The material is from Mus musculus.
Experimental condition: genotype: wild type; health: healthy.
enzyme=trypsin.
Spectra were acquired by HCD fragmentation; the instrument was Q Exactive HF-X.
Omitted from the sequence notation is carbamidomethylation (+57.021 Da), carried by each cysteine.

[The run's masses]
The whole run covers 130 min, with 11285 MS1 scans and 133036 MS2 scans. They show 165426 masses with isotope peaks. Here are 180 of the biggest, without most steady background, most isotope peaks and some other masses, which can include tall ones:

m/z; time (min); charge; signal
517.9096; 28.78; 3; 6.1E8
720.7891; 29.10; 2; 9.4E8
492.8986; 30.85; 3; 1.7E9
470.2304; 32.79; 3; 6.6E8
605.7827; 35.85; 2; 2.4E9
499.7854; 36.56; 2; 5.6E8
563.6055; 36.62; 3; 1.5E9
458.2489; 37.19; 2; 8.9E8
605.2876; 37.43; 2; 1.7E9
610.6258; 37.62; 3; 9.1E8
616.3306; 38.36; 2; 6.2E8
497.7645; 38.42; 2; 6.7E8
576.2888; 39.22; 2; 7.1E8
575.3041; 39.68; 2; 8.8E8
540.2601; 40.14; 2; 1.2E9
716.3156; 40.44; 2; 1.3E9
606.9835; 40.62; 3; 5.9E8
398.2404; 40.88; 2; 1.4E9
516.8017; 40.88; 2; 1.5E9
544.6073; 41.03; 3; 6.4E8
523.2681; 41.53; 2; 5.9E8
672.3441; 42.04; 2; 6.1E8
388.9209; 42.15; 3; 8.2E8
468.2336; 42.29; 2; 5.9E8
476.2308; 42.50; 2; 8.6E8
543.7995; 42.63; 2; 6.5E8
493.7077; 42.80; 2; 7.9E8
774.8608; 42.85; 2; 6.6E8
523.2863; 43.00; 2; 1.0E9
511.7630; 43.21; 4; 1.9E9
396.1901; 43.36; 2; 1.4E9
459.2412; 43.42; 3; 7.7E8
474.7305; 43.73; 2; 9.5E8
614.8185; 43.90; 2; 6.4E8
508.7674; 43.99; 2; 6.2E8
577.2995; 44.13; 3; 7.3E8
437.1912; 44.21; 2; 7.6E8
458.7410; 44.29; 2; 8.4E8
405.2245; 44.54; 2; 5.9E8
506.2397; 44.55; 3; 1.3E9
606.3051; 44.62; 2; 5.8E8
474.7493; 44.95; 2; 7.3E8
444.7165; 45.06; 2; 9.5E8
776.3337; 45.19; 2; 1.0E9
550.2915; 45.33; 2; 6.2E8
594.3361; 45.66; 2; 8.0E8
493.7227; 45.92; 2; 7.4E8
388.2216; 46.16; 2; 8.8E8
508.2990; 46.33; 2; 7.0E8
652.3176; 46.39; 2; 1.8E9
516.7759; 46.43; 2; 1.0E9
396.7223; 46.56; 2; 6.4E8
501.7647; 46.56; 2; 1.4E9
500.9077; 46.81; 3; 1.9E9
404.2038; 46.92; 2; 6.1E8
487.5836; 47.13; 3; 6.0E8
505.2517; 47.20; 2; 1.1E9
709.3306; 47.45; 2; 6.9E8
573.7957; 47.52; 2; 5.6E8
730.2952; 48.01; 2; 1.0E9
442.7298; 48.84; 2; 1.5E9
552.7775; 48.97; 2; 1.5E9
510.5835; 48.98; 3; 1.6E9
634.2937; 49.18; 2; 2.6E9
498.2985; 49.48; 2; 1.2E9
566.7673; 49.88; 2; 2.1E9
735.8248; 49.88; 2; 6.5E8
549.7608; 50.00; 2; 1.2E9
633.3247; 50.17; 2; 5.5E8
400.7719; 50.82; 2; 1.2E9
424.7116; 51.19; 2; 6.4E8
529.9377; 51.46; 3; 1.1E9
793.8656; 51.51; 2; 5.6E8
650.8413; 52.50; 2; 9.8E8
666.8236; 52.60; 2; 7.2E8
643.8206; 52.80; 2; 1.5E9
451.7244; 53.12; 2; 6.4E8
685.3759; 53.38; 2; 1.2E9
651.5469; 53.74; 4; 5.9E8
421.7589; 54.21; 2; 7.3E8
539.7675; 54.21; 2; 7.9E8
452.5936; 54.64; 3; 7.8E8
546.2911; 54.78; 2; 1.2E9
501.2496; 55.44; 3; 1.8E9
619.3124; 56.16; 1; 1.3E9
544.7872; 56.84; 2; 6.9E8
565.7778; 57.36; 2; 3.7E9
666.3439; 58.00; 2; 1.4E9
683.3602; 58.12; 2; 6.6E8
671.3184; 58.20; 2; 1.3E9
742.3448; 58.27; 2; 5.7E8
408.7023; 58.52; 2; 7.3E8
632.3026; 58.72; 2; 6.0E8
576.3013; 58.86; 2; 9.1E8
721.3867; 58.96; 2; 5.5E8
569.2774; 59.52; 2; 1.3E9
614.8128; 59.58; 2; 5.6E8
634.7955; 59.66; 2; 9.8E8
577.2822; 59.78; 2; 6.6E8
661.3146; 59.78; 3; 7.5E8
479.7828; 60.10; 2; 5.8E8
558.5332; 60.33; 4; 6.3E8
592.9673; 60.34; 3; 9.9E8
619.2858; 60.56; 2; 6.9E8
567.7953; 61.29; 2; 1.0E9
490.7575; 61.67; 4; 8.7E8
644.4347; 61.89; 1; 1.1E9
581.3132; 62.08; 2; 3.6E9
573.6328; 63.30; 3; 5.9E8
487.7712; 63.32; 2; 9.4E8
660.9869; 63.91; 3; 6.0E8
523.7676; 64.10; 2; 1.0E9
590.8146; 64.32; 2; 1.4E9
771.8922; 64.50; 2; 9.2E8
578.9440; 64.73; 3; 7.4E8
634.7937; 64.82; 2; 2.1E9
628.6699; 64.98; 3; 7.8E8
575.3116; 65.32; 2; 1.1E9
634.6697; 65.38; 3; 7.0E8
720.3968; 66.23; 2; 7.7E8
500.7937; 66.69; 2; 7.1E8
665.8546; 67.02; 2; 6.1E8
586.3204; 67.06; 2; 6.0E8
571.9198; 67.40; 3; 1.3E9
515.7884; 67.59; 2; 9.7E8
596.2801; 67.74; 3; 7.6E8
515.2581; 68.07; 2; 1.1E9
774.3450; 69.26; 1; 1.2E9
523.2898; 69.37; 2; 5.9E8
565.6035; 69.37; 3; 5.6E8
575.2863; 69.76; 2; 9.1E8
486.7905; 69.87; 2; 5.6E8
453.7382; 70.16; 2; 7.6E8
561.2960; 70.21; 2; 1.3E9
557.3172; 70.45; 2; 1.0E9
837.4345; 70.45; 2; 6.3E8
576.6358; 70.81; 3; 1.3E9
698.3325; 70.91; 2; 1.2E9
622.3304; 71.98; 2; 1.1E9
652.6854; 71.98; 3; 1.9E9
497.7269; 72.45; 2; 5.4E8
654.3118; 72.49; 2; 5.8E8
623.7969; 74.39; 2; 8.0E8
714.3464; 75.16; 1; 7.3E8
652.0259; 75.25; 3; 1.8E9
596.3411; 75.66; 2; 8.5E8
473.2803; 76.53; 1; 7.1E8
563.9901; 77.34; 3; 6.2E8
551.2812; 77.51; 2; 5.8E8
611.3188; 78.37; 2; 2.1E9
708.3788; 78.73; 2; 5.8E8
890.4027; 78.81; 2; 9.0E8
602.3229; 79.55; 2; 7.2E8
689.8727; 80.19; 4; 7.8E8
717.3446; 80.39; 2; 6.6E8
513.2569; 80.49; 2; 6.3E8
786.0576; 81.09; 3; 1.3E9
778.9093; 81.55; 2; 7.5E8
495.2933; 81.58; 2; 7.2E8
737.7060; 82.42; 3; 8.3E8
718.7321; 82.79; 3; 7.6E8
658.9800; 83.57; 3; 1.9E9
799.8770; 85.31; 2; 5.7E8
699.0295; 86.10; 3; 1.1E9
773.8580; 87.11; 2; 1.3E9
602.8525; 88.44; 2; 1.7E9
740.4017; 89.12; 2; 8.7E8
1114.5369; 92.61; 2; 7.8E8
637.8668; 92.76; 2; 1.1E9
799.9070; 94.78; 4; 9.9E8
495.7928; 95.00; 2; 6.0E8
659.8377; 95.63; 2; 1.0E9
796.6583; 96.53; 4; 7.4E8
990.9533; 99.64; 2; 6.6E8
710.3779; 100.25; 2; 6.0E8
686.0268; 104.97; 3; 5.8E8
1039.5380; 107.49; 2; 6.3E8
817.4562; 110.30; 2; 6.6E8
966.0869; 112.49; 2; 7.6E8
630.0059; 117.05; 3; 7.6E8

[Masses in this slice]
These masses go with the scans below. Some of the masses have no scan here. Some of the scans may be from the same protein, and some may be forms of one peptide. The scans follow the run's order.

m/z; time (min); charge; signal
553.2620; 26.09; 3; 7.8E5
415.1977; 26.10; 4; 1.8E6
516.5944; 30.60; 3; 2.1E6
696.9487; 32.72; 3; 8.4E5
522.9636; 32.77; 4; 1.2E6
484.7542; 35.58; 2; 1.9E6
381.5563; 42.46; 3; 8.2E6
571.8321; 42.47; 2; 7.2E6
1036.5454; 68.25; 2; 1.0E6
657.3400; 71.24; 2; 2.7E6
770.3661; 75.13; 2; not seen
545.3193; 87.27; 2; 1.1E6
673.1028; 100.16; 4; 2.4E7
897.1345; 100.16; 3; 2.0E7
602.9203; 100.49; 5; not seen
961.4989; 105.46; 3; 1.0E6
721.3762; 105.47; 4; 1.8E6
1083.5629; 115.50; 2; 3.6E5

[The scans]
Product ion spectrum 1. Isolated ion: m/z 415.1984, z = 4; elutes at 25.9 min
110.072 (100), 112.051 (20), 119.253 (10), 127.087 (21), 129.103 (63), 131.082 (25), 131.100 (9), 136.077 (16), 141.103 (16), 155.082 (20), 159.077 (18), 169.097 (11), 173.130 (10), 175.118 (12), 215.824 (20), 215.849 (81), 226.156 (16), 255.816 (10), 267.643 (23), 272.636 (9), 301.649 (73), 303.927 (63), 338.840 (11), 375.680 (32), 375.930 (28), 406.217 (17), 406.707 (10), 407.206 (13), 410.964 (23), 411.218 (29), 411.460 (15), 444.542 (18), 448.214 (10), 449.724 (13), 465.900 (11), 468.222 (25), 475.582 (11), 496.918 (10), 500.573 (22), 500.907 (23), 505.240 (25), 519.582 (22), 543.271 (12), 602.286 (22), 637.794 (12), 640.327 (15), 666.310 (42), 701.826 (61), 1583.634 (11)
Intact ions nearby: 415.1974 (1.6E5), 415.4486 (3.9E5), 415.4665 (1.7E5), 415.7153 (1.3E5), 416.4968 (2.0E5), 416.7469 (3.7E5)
Explained peaks: 175.118 [y1], 448.214 [y4], 505.240 [y5], 602.286 [y6], 301.649 [y6(2+)], 637.794 [y11(2+)], 666.310 [y12(2+)], 444.542 [y12(3+)], 701.826 [y13(2+)], 468.222 [y13(3+)], 500.573 [y14(3+)], 375.680 [y14(4+)], 519.582 [y15(3+)], 159.077 [b2], 131.082 [a2], 127.087 [GP-CO internal], 141.103 [PA-CO internal], 155.082 [GP internal], 169.097 [PA internal], 110.072 [immonium H], 136.077 [immonium Y], 375.930 [y14(4+)+i], 500.907 [y14(3+)+i]
What it could be:
* TGPAGSEYRHPGASDR | 99%

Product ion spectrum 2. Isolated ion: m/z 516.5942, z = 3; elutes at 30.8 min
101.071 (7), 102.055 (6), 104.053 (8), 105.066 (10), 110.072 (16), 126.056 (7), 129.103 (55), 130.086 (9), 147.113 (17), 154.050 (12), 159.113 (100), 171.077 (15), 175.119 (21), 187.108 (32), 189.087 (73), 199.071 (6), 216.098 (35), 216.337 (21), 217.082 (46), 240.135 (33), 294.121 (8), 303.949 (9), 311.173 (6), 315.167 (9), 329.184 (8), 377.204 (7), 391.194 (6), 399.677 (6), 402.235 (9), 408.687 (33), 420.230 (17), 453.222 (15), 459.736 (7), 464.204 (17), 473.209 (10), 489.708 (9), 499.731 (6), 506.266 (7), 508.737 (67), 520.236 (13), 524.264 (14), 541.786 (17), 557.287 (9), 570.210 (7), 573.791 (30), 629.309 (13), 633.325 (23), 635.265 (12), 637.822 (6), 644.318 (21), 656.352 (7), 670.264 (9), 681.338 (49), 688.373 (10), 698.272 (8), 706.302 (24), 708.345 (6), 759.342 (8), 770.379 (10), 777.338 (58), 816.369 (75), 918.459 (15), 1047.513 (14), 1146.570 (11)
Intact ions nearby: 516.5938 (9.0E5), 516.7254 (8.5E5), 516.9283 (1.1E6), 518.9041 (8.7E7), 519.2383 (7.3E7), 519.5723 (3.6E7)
Explained peaks: 175.119 [y1], 688.373 [y6], 918.459 [y8], 459.736 [y8(2+)], 1047.513 [y9], 524.264 [y9(2+)], 1146.570 [y10], 573.791 [y10(2+)], 637.822 [y11(2+)], 681.338 [y12(2+)], 187.108 [b2], 629.309 [y11-NH3(2+)], 159.113 [a2], 315.167 [VSQ internal], 101.071 [immonium Q], 102.055 [immonium E]
What it could be:
* SVSQVETEGAKQER | 99%
Likely interfering peptide: SGHQCQPWALQHPHSHR (4+), giving 570.210 [b5], 633.325 [y5], 698.272 [b6], 770.379 [y6]

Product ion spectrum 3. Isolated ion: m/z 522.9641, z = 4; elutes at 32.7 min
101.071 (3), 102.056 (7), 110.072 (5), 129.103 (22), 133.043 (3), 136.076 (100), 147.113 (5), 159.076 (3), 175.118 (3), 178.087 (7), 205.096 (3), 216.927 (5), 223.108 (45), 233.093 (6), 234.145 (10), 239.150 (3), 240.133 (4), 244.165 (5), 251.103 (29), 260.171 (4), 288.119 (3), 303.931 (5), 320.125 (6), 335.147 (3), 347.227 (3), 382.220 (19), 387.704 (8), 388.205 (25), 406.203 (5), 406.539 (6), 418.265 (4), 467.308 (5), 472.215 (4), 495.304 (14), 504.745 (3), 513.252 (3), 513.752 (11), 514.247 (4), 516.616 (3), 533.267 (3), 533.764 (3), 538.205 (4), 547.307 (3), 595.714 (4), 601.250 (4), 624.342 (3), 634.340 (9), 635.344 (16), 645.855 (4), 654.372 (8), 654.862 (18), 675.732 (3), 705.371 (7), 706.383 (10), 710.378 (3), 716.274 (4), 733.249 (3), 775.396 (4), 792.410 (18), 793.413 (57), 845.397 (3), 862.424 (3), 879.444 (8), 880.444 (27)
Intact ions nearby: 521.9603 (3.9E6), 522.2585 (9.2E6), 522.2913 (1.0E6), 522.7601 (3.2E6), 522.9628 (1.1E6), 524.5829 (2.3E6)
Explained peaks: 175.118 [y1], 335.147 [y2], 472.215 [y3], 601.250 [y4], 716.274 [y5], 538.205 [y8(2+)], 595.714 [y9(2+)], 675.732 [y10(2+)], 733.249 [y11(2+)], 382.220 [b4], 495.304 [b5], 624.342 [b6], 239.150 [b5-H2O(2+)], 467.308 [a5], 101.071 [immonium Q], 102.056 [immonium E], 110.072 [immonium H], 133.043 [immonium C(cam)]
What it could be:
* RGPALEDCDCAQDEHCR | 90%
Likely interfering peptide: YSSASEAISK (2+), giving 147.113 [y1], 234.145 [y2], 251.103 [b2], 347.227 [y3], 418.265 [y4], 547.307 [y5], 634.340 [y6], 705.371 [y7], 792.410 [y8], 879.444 [y9]

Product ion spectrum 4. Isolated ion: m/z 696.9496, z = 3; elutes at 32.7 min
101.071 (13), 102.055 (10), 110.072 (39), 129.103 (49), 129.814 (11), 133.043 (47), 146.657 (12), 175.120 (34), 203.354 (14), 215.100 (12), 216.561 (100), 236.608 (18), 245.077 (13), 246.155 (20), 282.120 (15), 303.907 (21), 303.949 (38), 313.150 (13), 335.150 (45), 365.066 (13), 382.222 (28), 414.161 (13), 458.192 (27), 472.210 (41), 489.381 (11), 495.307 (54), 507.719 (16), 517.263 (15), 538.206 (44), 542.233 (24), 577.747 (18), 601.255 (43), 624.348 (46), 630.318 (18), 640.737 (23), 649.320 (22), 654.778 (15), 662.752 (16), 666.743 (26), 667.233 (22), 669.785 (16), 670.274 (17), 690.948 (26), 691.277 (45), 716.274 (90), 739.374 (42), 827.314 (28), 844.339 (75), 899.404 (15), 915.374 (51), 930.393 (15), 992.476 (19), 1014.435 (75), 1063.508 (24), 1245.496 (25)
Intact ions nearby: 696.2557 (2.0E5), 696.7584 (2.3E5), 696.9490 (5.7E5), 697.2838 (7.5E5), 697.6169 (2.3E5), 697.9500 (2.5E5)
Same neutral mass as scan 3, at another charge and at about the same time. The peaks in common include scan 3's b5, b6, y1, y2, y3, y4, y5 and y8(2+).
Explained peaks: 175.120 [y1], 335.150 [y2], 472.210 [y3], 236.608 [y3(2+)], 601.255 [y4], 716.274 [y5], 844.339 [y6], 915.374 [y7], 458.192 [y7(2+)], 538.206 [y8(2+)], 382.222 [b4], 495.307 [b5], 624.348 [b6], 739.374 [b7], 899.404 [b8], 1014.435 [b9], 507.719 [b9(2+)], 1245.496 [b11], 827.314 [y6-NH3], 414.161 [y6-NH3(2+)], 667.233 [y10-NH3(2+)], 690.948 [prec-H2O(3+)], 691.277 [prec-NH3(3+)], 245.077 [ED internal], 101.071 [immonium Q], 102.055 [immonium E], 110.072 [immonium H], 133.043 [immonium C(cam)]
What it could be:
* RGPALEDCDCAQDEHCR | 99%

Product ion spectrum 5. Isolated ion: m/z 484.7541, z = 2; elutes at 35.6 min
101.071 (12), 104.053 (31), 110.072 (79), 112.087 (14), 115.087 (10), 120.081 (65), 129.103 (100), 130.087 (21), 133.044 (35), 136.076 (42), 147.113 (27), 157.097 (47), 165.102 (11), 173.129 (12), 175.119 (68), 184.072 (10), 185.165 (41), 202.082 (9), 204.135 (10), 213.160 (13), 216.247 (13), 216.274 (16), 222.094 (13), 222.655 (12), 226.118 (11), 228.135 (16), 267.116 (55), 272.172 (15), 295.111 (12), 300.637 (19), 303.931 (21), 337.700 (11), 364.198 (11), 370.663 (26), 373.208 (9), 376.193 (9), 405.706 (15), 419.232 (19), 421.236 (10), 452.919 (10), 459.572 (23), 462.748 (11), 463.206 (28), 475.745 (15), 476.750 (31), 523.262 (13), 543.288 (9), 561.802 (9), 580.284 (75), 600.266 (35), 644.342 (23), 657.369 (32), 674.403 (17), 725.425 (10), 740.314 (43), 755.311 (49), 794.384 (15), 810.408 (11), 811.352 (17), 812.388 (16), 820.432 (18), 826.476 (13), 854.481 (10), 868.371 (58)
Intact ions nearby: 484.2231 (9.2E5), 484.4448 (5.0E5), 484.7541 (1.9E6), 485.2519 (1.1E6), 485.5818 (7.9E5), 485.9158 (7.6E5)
Explained peaks: 175.119 [y1], 674.403 [y5], 337.700 [y5(2+)], 419.232 [y6(2+)], 295.111 [b2], 794.384 [b6], 657.369 [y5-NH3], 820.432 [y6-NH3], 267.116 [a2], 475.745 [prec-H2O(2+)], 104.053 [immonium M], 112.087 [immonium R-NH3], 136.076 [immonium Y]
What it could be:
* MYTELRR | 80%
* another sequence or form | 20%
Likely interfering peptide: VGACGFNSR (2+), giving 157.097 [b2], 228.135 [b3], 376.193 [y3], 523.262 [y4], 580.284 [y5], 740.314 [y6], 811.352 [y7], 868.371 [y8]

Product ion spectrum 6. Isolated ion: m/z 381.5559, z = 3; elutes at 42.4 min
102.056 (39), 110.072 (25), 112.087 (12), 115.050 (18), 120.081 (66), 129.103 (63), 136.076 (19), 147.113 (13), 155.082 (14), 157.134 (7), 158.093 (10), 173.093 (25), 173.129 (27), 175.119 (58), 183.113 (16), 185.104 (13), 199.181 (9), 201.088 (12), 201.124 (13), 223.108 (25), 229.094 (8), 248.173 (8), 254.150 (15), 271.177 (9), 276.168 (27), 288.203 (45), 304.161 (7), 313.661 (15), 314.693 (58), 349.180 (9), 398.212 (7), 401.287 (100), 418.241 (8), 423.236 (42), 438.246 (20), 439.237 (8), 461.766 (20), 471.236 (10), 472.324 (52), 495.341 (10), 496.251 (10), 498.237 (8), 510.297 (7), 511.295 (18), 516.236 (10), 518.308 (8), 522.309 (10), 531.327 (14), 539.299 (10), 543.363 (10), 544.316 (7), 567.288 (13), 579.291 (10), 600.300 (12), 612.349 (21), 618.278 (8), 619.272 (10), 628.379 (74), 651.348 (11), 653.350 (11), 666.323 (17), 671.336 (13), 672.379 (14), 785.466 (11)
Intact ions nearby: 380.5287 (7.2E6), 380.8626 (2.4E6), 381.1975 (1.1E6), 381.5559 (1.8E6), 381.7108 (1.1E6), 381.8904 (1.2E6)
Explained peaks: 175.119 [y1], 288.203 [y2], 401.287 [y3], 472.324 [y4], 543.363 [y5], 600.300 [b5], 671.336 [b6], 158.093 [y1-NH3], 271.177 [y2-NH3], 102.056 [immonium E], 112.087 [immonium R-NH3]
What it could be:
* LKDENAALIR | 98%

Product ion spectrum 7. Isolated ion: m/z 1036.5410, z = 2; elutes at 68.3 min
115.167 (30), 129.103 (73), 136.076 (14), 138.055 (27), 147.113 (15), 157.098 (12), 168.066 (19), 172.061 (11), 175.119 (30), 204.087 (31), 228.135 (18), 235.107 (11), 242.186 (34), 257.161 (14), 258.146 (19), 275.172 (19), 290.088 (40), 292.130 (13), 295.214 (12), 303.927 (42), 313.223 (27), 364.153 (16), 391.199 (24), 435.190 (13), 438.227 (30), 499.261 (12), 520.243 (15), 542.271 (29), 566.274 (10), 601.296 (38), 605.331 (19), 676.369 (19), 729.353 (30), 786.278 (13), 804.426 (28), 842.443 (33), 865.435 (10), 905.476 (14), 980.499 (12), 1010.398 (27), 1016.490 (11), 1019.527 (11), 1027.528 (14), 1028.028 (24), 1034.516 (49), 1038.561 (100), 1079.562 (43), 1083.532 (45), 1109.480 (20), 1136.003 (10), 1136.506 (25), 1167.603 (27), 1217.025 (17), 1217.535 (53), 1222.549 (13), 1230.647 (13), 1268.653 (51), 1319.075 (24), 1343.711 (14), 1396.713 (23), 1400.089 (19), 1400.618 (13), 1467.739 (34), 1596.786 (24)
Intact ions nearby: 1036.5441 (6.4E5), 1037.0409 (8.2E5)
Explained peaks: 147.113 [y1], 275.172 [y2], 438.227 [y3], 601.296 [y4], 729.353 [y5], 842.443 [y6], 1038.561 [y8], 1167.603 [y9], 1268.653 [y10], 1396.713 [y11], 1467.739 [y12], 1596.786 [y13], 242.186 [b2], 313.223 [b3], 605.331 [b5], 676.369 [b6], 804.426 [b7], 905.476 [b8], 1034.516 [b9], 1230.647 [b11], 1343.711 [b12], 129.103 [y1-H2O], 257.161 [y2-H2O], 258.146 [y2-NH3], 295.214 [b3-H2O], 1016.490 [b9-H2O], 1027.528 [prec-H2O(2+)], 1028.028 [prec-NH3(2+)], 235.107 [AY internal], 292.130 [QY internal], 364.153 [AYE internal], 435.190 [AYEA internal], 136.076 [immonium Y]
What it could be:
* LKAYEAQTEPVLQYYQK | 99%

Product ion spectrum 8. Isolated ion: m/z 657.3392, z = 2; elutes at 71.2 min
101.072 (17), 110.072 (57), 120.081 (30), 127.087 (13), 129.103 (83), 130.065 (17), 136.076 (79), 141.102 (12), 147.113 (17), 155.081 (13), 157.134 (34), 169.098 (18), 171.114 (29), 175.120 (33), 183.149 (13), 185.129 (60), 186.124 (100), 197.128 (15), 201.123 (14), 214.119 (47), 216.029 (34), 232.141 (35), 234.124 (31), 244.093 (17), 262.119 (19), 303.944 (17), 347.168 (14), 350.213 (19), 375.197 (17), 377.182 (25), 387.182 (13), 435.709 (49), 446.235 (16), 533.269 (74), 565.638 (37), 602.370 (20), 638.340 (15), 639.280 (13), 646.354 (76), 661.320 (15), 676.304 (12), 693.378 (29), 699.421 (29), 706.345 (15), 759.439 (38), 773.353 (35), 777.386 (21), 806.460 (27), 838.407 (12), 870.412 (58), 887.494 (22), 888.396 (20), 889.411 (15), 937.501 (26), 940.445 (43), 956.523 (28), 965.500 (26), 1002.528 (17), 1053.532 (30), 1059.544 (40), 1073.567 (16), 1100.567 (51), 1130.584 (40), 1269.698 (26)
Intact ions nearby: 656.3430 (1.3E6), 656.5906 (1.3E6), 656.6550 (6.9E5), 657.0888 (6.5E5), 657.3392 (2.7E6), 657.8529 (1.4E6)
Explained peaks: 147.113 [y1], 693.378 [y7], 806.460 [y8], 937.501 [y9], 1100.567 [y10], 214.119 [b2], 377.182 [b3], 129.103 [y1-H2O], 186.124 [a2], 136.076 [immonium Y]
What it could be:
* NVYMLATTVSSK | 90%

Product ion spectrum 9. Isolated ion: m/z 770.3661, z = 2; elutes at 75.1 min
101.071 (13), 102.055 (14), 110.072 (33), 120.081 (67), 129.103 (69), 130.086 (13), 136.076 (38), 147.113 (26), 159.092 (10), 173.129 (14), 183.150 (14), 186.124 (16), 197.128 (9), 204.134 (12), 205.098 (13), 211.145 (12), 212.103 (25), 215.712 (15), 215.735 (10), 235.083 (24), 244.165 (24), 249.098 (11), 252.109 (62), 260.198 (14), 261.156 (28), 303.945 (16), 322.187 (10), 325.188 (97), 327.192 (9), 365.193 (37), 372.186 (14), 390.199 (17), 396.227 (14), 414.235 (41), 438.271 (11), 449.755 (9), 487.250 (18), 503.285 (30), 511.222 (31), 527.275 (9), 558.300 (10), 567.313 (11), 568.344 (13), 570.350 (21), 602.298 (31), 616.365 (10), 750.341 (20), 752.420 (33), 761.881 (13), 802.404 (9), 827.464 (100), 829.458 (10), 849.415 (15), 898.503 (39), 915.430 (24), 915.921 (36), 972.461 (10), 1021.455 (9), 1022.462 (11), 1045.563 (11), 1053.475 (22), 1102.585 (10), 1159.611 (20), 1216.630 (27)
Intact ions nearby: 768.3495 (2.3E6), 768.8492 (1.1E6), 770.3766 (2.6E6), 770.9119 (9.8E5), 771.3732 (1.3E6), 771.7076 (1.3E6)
Explained peaks: 147.113 [y1], 204.134 [y2], 261.156 [y3], 129.103 [y1-H2O], 130.086 [y1-NH3], 186.124 [y2-H2O], 102.055 [immonium E], 120.081 [immonium F]
What it could be:
* KDSGSSSVFAESPGGK | 40%
* QRVSSSCLTMENK | 25%
* another sequence or form | 35%
The evidence is split between these peptides.
Likely interfering peptide: YGKDATNVGDEGGFAPNILENK (3+), giving 390.199 [y3], 503.285 [y4], 616.365 [y5], 750.341 [b7], 827.464 [y7], 849.415 [b8], 898.503 [y8], 1021.455 [b10], 1045.563 [y9], 1102.585 [y10], 1159.611 [y11]

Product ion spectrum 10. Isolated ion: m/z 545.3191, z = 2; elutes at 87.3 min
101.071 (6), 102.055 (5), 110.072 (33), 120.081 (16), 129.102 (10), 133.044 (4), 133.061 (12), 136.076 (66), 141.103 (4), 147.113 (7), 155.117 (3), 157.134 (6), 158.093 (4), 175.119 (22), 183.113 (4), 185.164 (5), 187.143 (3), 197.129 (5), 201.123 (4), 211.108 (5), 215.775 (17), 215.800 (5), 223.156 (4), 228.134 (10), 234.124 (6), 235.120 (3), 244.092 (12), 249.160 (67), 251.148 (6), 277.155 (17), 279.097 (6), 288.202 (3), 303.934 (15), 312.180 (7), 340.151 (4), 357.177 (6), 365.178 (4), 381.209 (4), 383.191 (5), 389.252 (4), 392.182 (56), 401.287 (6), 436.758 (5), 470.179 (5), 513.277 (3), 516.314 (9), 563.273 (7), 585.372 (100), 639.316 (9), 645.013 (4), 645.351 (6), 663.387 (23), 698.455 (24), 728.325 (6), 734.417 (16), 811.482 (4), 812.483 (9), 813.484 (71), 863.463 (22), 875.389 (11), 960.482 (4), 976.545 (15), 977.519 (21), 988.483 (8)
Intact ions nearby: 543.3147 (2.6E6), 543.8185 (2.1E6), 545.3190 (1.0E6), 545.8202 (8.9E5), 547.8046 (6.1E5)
Explained peaks: 175.119 [y1], 288.202 [y2], 389.252 [y3], 585.372 [y5], 698.455 [y6], 813.484 [y7], 976.545 [y8], 277.155 [b2], 392.182 [b3], 158.093 [y1-NH3], 249.160 [a2], 183.113 [VT-H2O internal], 197.129 [PV internal], 201.123 [VT internal], 279.097 [YD internal], 136.076 [immonium Y]
What it could be:
* LYDLPVTLR | 99%
Likely interfering peptide: INEAFDLLR (2+), giving 228.134 [b2], 357.177 [b3], 401.287 [y3], 516.314 [y4], 663.387 [y5], 734.417 [y6], 863.463 [y7]

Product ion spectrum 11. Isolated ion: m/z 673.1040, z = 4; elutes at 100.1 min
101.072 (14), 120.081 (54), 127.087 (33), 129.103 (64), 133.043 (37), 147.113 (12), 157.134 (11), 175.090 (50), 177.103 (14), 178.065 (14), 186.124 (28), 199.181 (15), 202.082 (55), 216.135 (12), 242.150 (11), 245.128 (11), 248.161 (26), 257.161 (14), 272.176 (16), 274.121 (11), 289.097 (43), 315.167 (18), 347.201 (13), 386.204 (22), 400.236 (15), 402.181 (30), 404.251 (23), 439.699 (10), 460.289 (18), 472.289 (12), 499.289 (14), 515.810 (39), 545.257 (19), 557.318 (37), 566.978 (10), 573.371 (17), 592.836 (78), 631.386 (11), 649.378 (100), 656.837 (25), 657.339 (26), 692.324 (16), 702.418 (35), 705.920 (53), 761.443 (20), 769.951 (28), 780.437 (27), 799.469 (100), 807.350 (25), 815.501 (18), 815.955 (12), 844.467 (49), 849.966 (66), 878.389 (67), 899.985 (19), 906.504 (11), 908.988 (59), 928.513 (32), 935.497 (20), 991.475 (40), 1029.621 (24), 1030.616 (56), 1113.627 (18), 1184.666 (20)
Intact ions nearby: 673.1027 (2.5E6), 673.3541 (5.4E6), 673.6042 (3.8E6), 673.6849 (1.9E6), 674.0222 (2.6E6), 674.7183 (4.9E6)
Explained peaks: 147.113 [y1], 248.161 [y2], 404.251 [y4], 702.418 [y7], 799.469 [y8], 400.236 [y8(2+)], 928.513 [y9], 1113.627 [y11], 557.318 [y11(2+)], 1184.666 [y12], 592.836 [y12(2+)], 649.378 [y13(2+)], 705.920 [y14(2+)], 769.951 [y15(2+)], 849.966 [y16(2+)], 566.978 [y16(3+)], 906.504 [y17(2+)], 216.135 [b2], 545.257 [b5], 692.324 [b6], 807.350 [b7], 878.389 [b8], 439.699 [b8(2+)], 991.475 [b9], 129.103 [y1-H2O], 761.443 [y15-NH3(2+)], 186.124 [GK internal], 242.150 [QL internal], 257.161 [AGK internal], 274.121 [IC internal], 289.097 [CQ internal], 315.167 [GKE internal], 386.204 [AGKE internal], 402.181 [ICQ internal], 101.072 [immonium Q], 120.081 [immonium F], 133.043 [immonium C(cam)]
What it could be:
* SKEEAFDAICQLIAGKEPANIGVTK | 99%

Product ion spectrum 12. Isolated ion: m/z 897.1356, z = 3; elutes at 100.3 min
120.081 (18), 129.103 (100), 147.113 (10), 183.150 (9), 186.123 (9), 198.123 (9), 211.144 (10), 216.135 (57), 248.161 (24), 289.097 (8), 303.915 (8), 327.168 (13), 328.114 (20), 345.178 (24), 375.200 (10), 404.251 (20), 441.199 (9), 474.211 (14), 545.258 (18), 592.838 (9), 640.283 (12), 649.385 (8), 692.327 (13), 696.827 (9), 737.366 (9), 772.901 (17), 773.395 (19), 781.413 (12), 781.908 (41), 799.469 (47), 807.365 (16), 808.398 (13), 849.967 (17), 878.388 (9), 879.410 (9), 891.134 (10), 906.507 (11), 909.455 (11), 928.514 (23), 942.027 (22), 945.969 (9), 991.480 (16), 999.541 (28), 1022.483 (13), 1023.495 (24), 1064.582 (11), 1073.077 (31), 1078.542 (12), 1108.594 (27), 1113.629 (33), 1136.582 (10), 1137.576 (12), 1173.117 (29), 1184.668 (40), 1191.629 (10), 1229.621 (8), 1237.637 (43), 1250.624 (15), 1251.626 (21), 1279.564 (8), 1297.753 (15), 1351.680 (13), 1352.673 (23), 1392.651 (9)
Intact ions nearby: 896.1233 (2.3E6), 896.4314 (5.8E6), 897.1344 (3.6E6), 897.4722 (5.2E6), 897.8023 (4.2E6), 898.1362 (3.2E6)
The same neutral mass as scan 11, in a different charge state and at about the same time. The peaks in common include that scan's y8, y9, y11, y12, y12(2+), y13(2+), y16(2+) and y17(2+).
Explained peaks: 147.113 [y1], 248.161 [y2], 404.251 [y4], 799.469 [y8], 928.514 [y9], 1113.629 [y11], 1184.668 [y12], 592.838 [y12(2+)], 1297.753 [y13], 649.385 [y13(2+)], 849.967 [y16(2+)], 906.507 [y17(2+)], 942.027 [y18(2+)], 999.541 [y19(2+)], 1073.077 [y20(2+)], 1108.594 [y21(2+)], 1173.117 [y22(2+)], 1237.637 [y23(2+)], 216.135 [b2], 345.178 [b3], 545.258 [b5], 692.327 [b6], 878.388 [b8], 991.480 [b9], 1279.564 [b11], 640.283 [b11(2+)], 1392.651 [b12], 696.827 [b12(2+)], 945.969 [b17(2+)], 129.103 [y1-H2O], 198.123 [b2-H2O], 327.168 [b3-H2O], 808.398 [b15-H2O(2+)], 891.134 [prec-H2O(3+)], 186.123 [GK internal], 289.097 [CQ internal], 120.081 [immonium F]
What it could be:
* SKEEAFDAICQLIAGKEPANIGVTK | 99%

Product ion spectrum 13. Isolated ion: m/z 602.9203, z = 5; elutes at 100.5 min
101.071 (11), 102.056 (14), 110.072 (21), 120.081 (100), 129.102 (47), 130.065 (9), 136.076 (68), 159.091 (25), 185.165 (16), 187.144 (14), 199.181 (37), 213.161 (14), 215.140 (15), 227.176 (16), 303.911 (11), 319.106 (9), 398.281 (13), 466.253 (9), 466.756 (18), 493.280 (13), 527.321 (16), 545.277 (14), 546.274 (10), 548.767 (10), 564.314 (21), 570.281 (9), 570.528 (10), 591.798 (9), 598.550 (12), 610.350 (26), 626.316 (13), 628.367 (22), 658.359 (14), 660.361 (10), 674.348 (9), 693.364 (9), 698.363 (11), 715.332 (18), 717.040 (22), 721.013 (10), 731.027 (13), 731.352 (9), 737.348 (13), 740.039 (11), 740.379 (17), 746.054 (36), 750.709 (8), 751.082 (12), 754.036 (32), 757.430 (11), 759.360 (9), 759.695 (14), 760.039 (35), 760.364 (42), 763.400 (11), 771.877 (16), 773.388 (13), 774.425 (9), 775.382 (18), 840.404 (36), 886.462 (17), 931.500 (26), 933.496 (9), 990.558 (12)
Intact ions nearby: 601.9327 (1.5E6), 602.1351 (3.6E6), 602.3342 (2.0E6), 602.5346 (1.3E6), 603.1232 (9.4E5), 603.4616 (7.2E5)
Explained peaks: 886.462 [y7], 493.280 [y8(2+)], 931.500 [y15(2+)], 717.040 [y18(3+)], 746.054 [y19(3+)], 398.281 [b4], 527.321 [b5], 628.367 [b6], 763.400 [b20(3+)], 129.102 [y1-H2O], 610.350 [b6-H2O], 757.430 [b7-H2O], 731.352 [PHVYSF internal], 101.071 [immonium Q], 102.056 [immonium E], 110.072 [immonium H], 120.081 [immonium F], 136.076 [immonium Y], 159.091 [immonium W]
What it could be:
* KGVLETFSGTETNKIWPHVYSFLQTK | 90%

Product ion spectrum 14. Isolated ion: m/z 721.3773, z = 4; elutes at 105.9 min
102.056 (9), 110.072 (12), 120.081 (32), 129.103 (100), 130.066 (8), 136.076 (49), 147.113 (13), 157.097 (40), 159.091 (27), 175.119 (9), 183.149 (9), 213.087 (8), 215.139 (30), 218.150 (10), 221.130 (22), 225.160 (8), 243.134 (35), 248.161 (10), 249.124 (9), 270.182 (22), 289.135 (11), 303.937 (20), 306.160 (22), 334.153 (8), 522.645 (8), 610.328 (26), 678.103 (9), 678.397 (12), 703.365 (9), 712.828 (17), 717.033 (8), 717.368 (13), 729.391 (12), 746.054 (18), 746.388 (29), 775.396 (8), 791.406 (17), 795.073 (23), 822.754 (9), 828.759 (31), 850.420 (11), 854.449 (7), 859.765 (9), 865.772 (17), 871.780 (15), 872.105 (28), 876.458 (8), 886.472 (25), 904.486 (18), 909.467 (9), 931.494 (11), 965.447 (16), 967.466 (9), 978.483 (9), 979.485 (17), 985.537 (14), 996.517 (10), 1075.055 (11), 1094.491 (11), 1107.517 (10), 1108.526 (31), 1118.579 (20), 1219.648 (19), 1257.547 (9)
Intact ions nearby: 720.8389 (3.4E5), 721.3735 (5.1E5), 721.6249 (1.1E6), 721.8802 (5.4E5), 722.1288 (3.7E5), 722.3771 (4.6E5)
Relative to scan 13, this peptide measures about 128.09 Da lighter. Recurring here: that scan's y7, y15(2+), y18(3+) and y19(3+).
Explained peaks: 147.113 [y1], 248.161 [y2], 886.472 [y7], 985.537 [y8], 1219.648 [y10], 610.328 [y10(2+)], 703.365 [y11(2+)], 931.494 [y15(2+)], 1075.055 [y18(2+)], 717.033 [y18(3+)], 1118.579 [y19(2+)], 746.054 [y19(3+)], 795.073 [y20(3+)], 828.759 [y21(3+)], 871.780 [y22(3+)], 909.467 [y23(3+)], 157.097 [b2], 270.182 [b3], 791.406 [b8], 129.103 [a2], 215.139 [LE-CO internal], 221.130 [TF-CO internal], 243.134 [LE internal], 249.124 [TF internal], 102.056 [immonium E], 110.072 [immonium H], 120.081 [immonium F], 136.076 [immonium Y], 159.091 [immonium W], 717.368 [y18(3+)+i], 746.388 [y19(3+)+i]
What it could be:
* GVLETFSGTETNKIWPHVYSFLQTK | 99%

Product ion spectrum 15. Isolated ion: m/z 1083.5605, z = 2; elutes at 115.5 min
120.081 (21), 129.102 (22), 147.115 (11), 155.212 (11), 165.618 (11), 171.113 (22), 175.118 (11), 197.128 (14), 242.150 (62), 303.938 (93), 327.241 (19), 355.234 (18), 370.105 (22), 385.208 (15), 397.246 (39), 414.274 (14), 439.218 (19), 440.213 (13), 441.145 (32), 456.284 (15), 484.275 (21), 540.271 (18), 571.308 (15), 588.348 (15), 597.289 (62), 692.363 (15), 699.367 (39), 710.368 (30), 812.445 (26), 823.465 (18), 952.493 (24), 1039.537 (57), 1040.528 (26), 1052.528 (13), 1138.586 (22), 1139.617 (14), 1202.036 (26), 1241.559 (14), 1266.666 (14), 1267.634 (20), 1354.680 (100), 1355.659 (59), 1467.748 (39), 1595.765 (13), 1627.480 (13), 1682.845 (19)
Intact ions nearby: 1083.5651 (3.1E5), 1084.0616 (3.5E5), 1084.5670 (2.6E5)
Explained peaks: 147.115 [y1], 439.218 [y3], 540.271 [y4], 597.289 [y5], 710.368 [y6], 823.465 [y7], 952.493 [y8], 1039.537 [y9], 1138.586 [y10], 1267.634 [y11], 1354.680 [y12], 1467.748 [y13], 1682.845 [y15], 171.113 [b2], 242.150 [b3], 355.234 [b4], 484.275 [b5], 571.308 [b6], 699.367 [b7], 812.445 [b8], 129.102 [y1-H2O], 692.363 [y6-H2O], 327.241 [a4], 456.284 [a5], 385.208 [AALE internal]
What it could be:
* VAALESQISEVSELLGTYEK | 99%

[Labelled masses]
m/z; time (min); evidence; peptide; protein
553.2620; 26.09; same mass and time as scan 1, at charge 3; TGPAGSEYRHPGASDR; Plrg1
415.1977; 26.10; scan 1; TGPAGSEYRHPGASDR; Plrg1
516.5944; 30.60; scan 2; SVSQVETEGAKQER; Gcc2
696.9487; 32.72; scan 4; RGPALEDCDCAQDEHCR; Gas1
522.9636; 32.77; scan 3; RGPALEDCDCAQDEHCR; Gas1
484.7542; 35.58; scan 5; MYTELRR (uncertain); Ppp1r12c, if the peptide is right
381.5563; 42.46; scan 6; LKDENAALIR; Ppp1r12c
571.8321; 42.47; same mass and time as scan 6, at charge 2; LKDENAALIR; Ppp1r12c
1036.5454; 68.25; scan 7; LKAYEAQTEPVLQYYQK; Ak3
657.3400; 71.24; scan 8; NVYMLATTVSSK; Pgm2l1
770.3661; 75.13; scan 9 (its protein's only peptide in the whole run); KDSGSSSVFAESPGGK (only a guess); Srcin1, if the peptide is right (rests on one peptide)
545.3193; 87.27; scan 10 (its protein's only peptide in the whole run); LYDLPVTLR; Gsdmc4 (rests on one peptide)
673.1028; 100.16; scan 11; SKEEAFDAICQLIAGKEPANIGVTK; Tppp3
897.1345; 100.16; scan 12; SKEEAFDAICQLIAGKEPANIGVTK; Tppp3
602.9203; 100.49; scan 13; KGVLETFSGTETNKIWPHVYSFLQTK; Ak3
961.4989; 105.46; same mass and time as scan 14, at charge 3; GVLETFSGTETNKIWPHVYSFLQTK; Ak3
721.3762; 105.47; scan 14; GVLETFSGTETNKIWPHVYSFLQTK; Ak3
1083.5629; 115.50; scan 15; VAALESQISEVSELLGTYEK; Gcc1

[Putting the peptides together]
- Scans 7, 13 and 14: 3 peptides of GTP:AMP phosphotransferase AK3, mitochondrial (Ak3, Q9WTP7). These scans cover residues 173-215 of its 227 residues.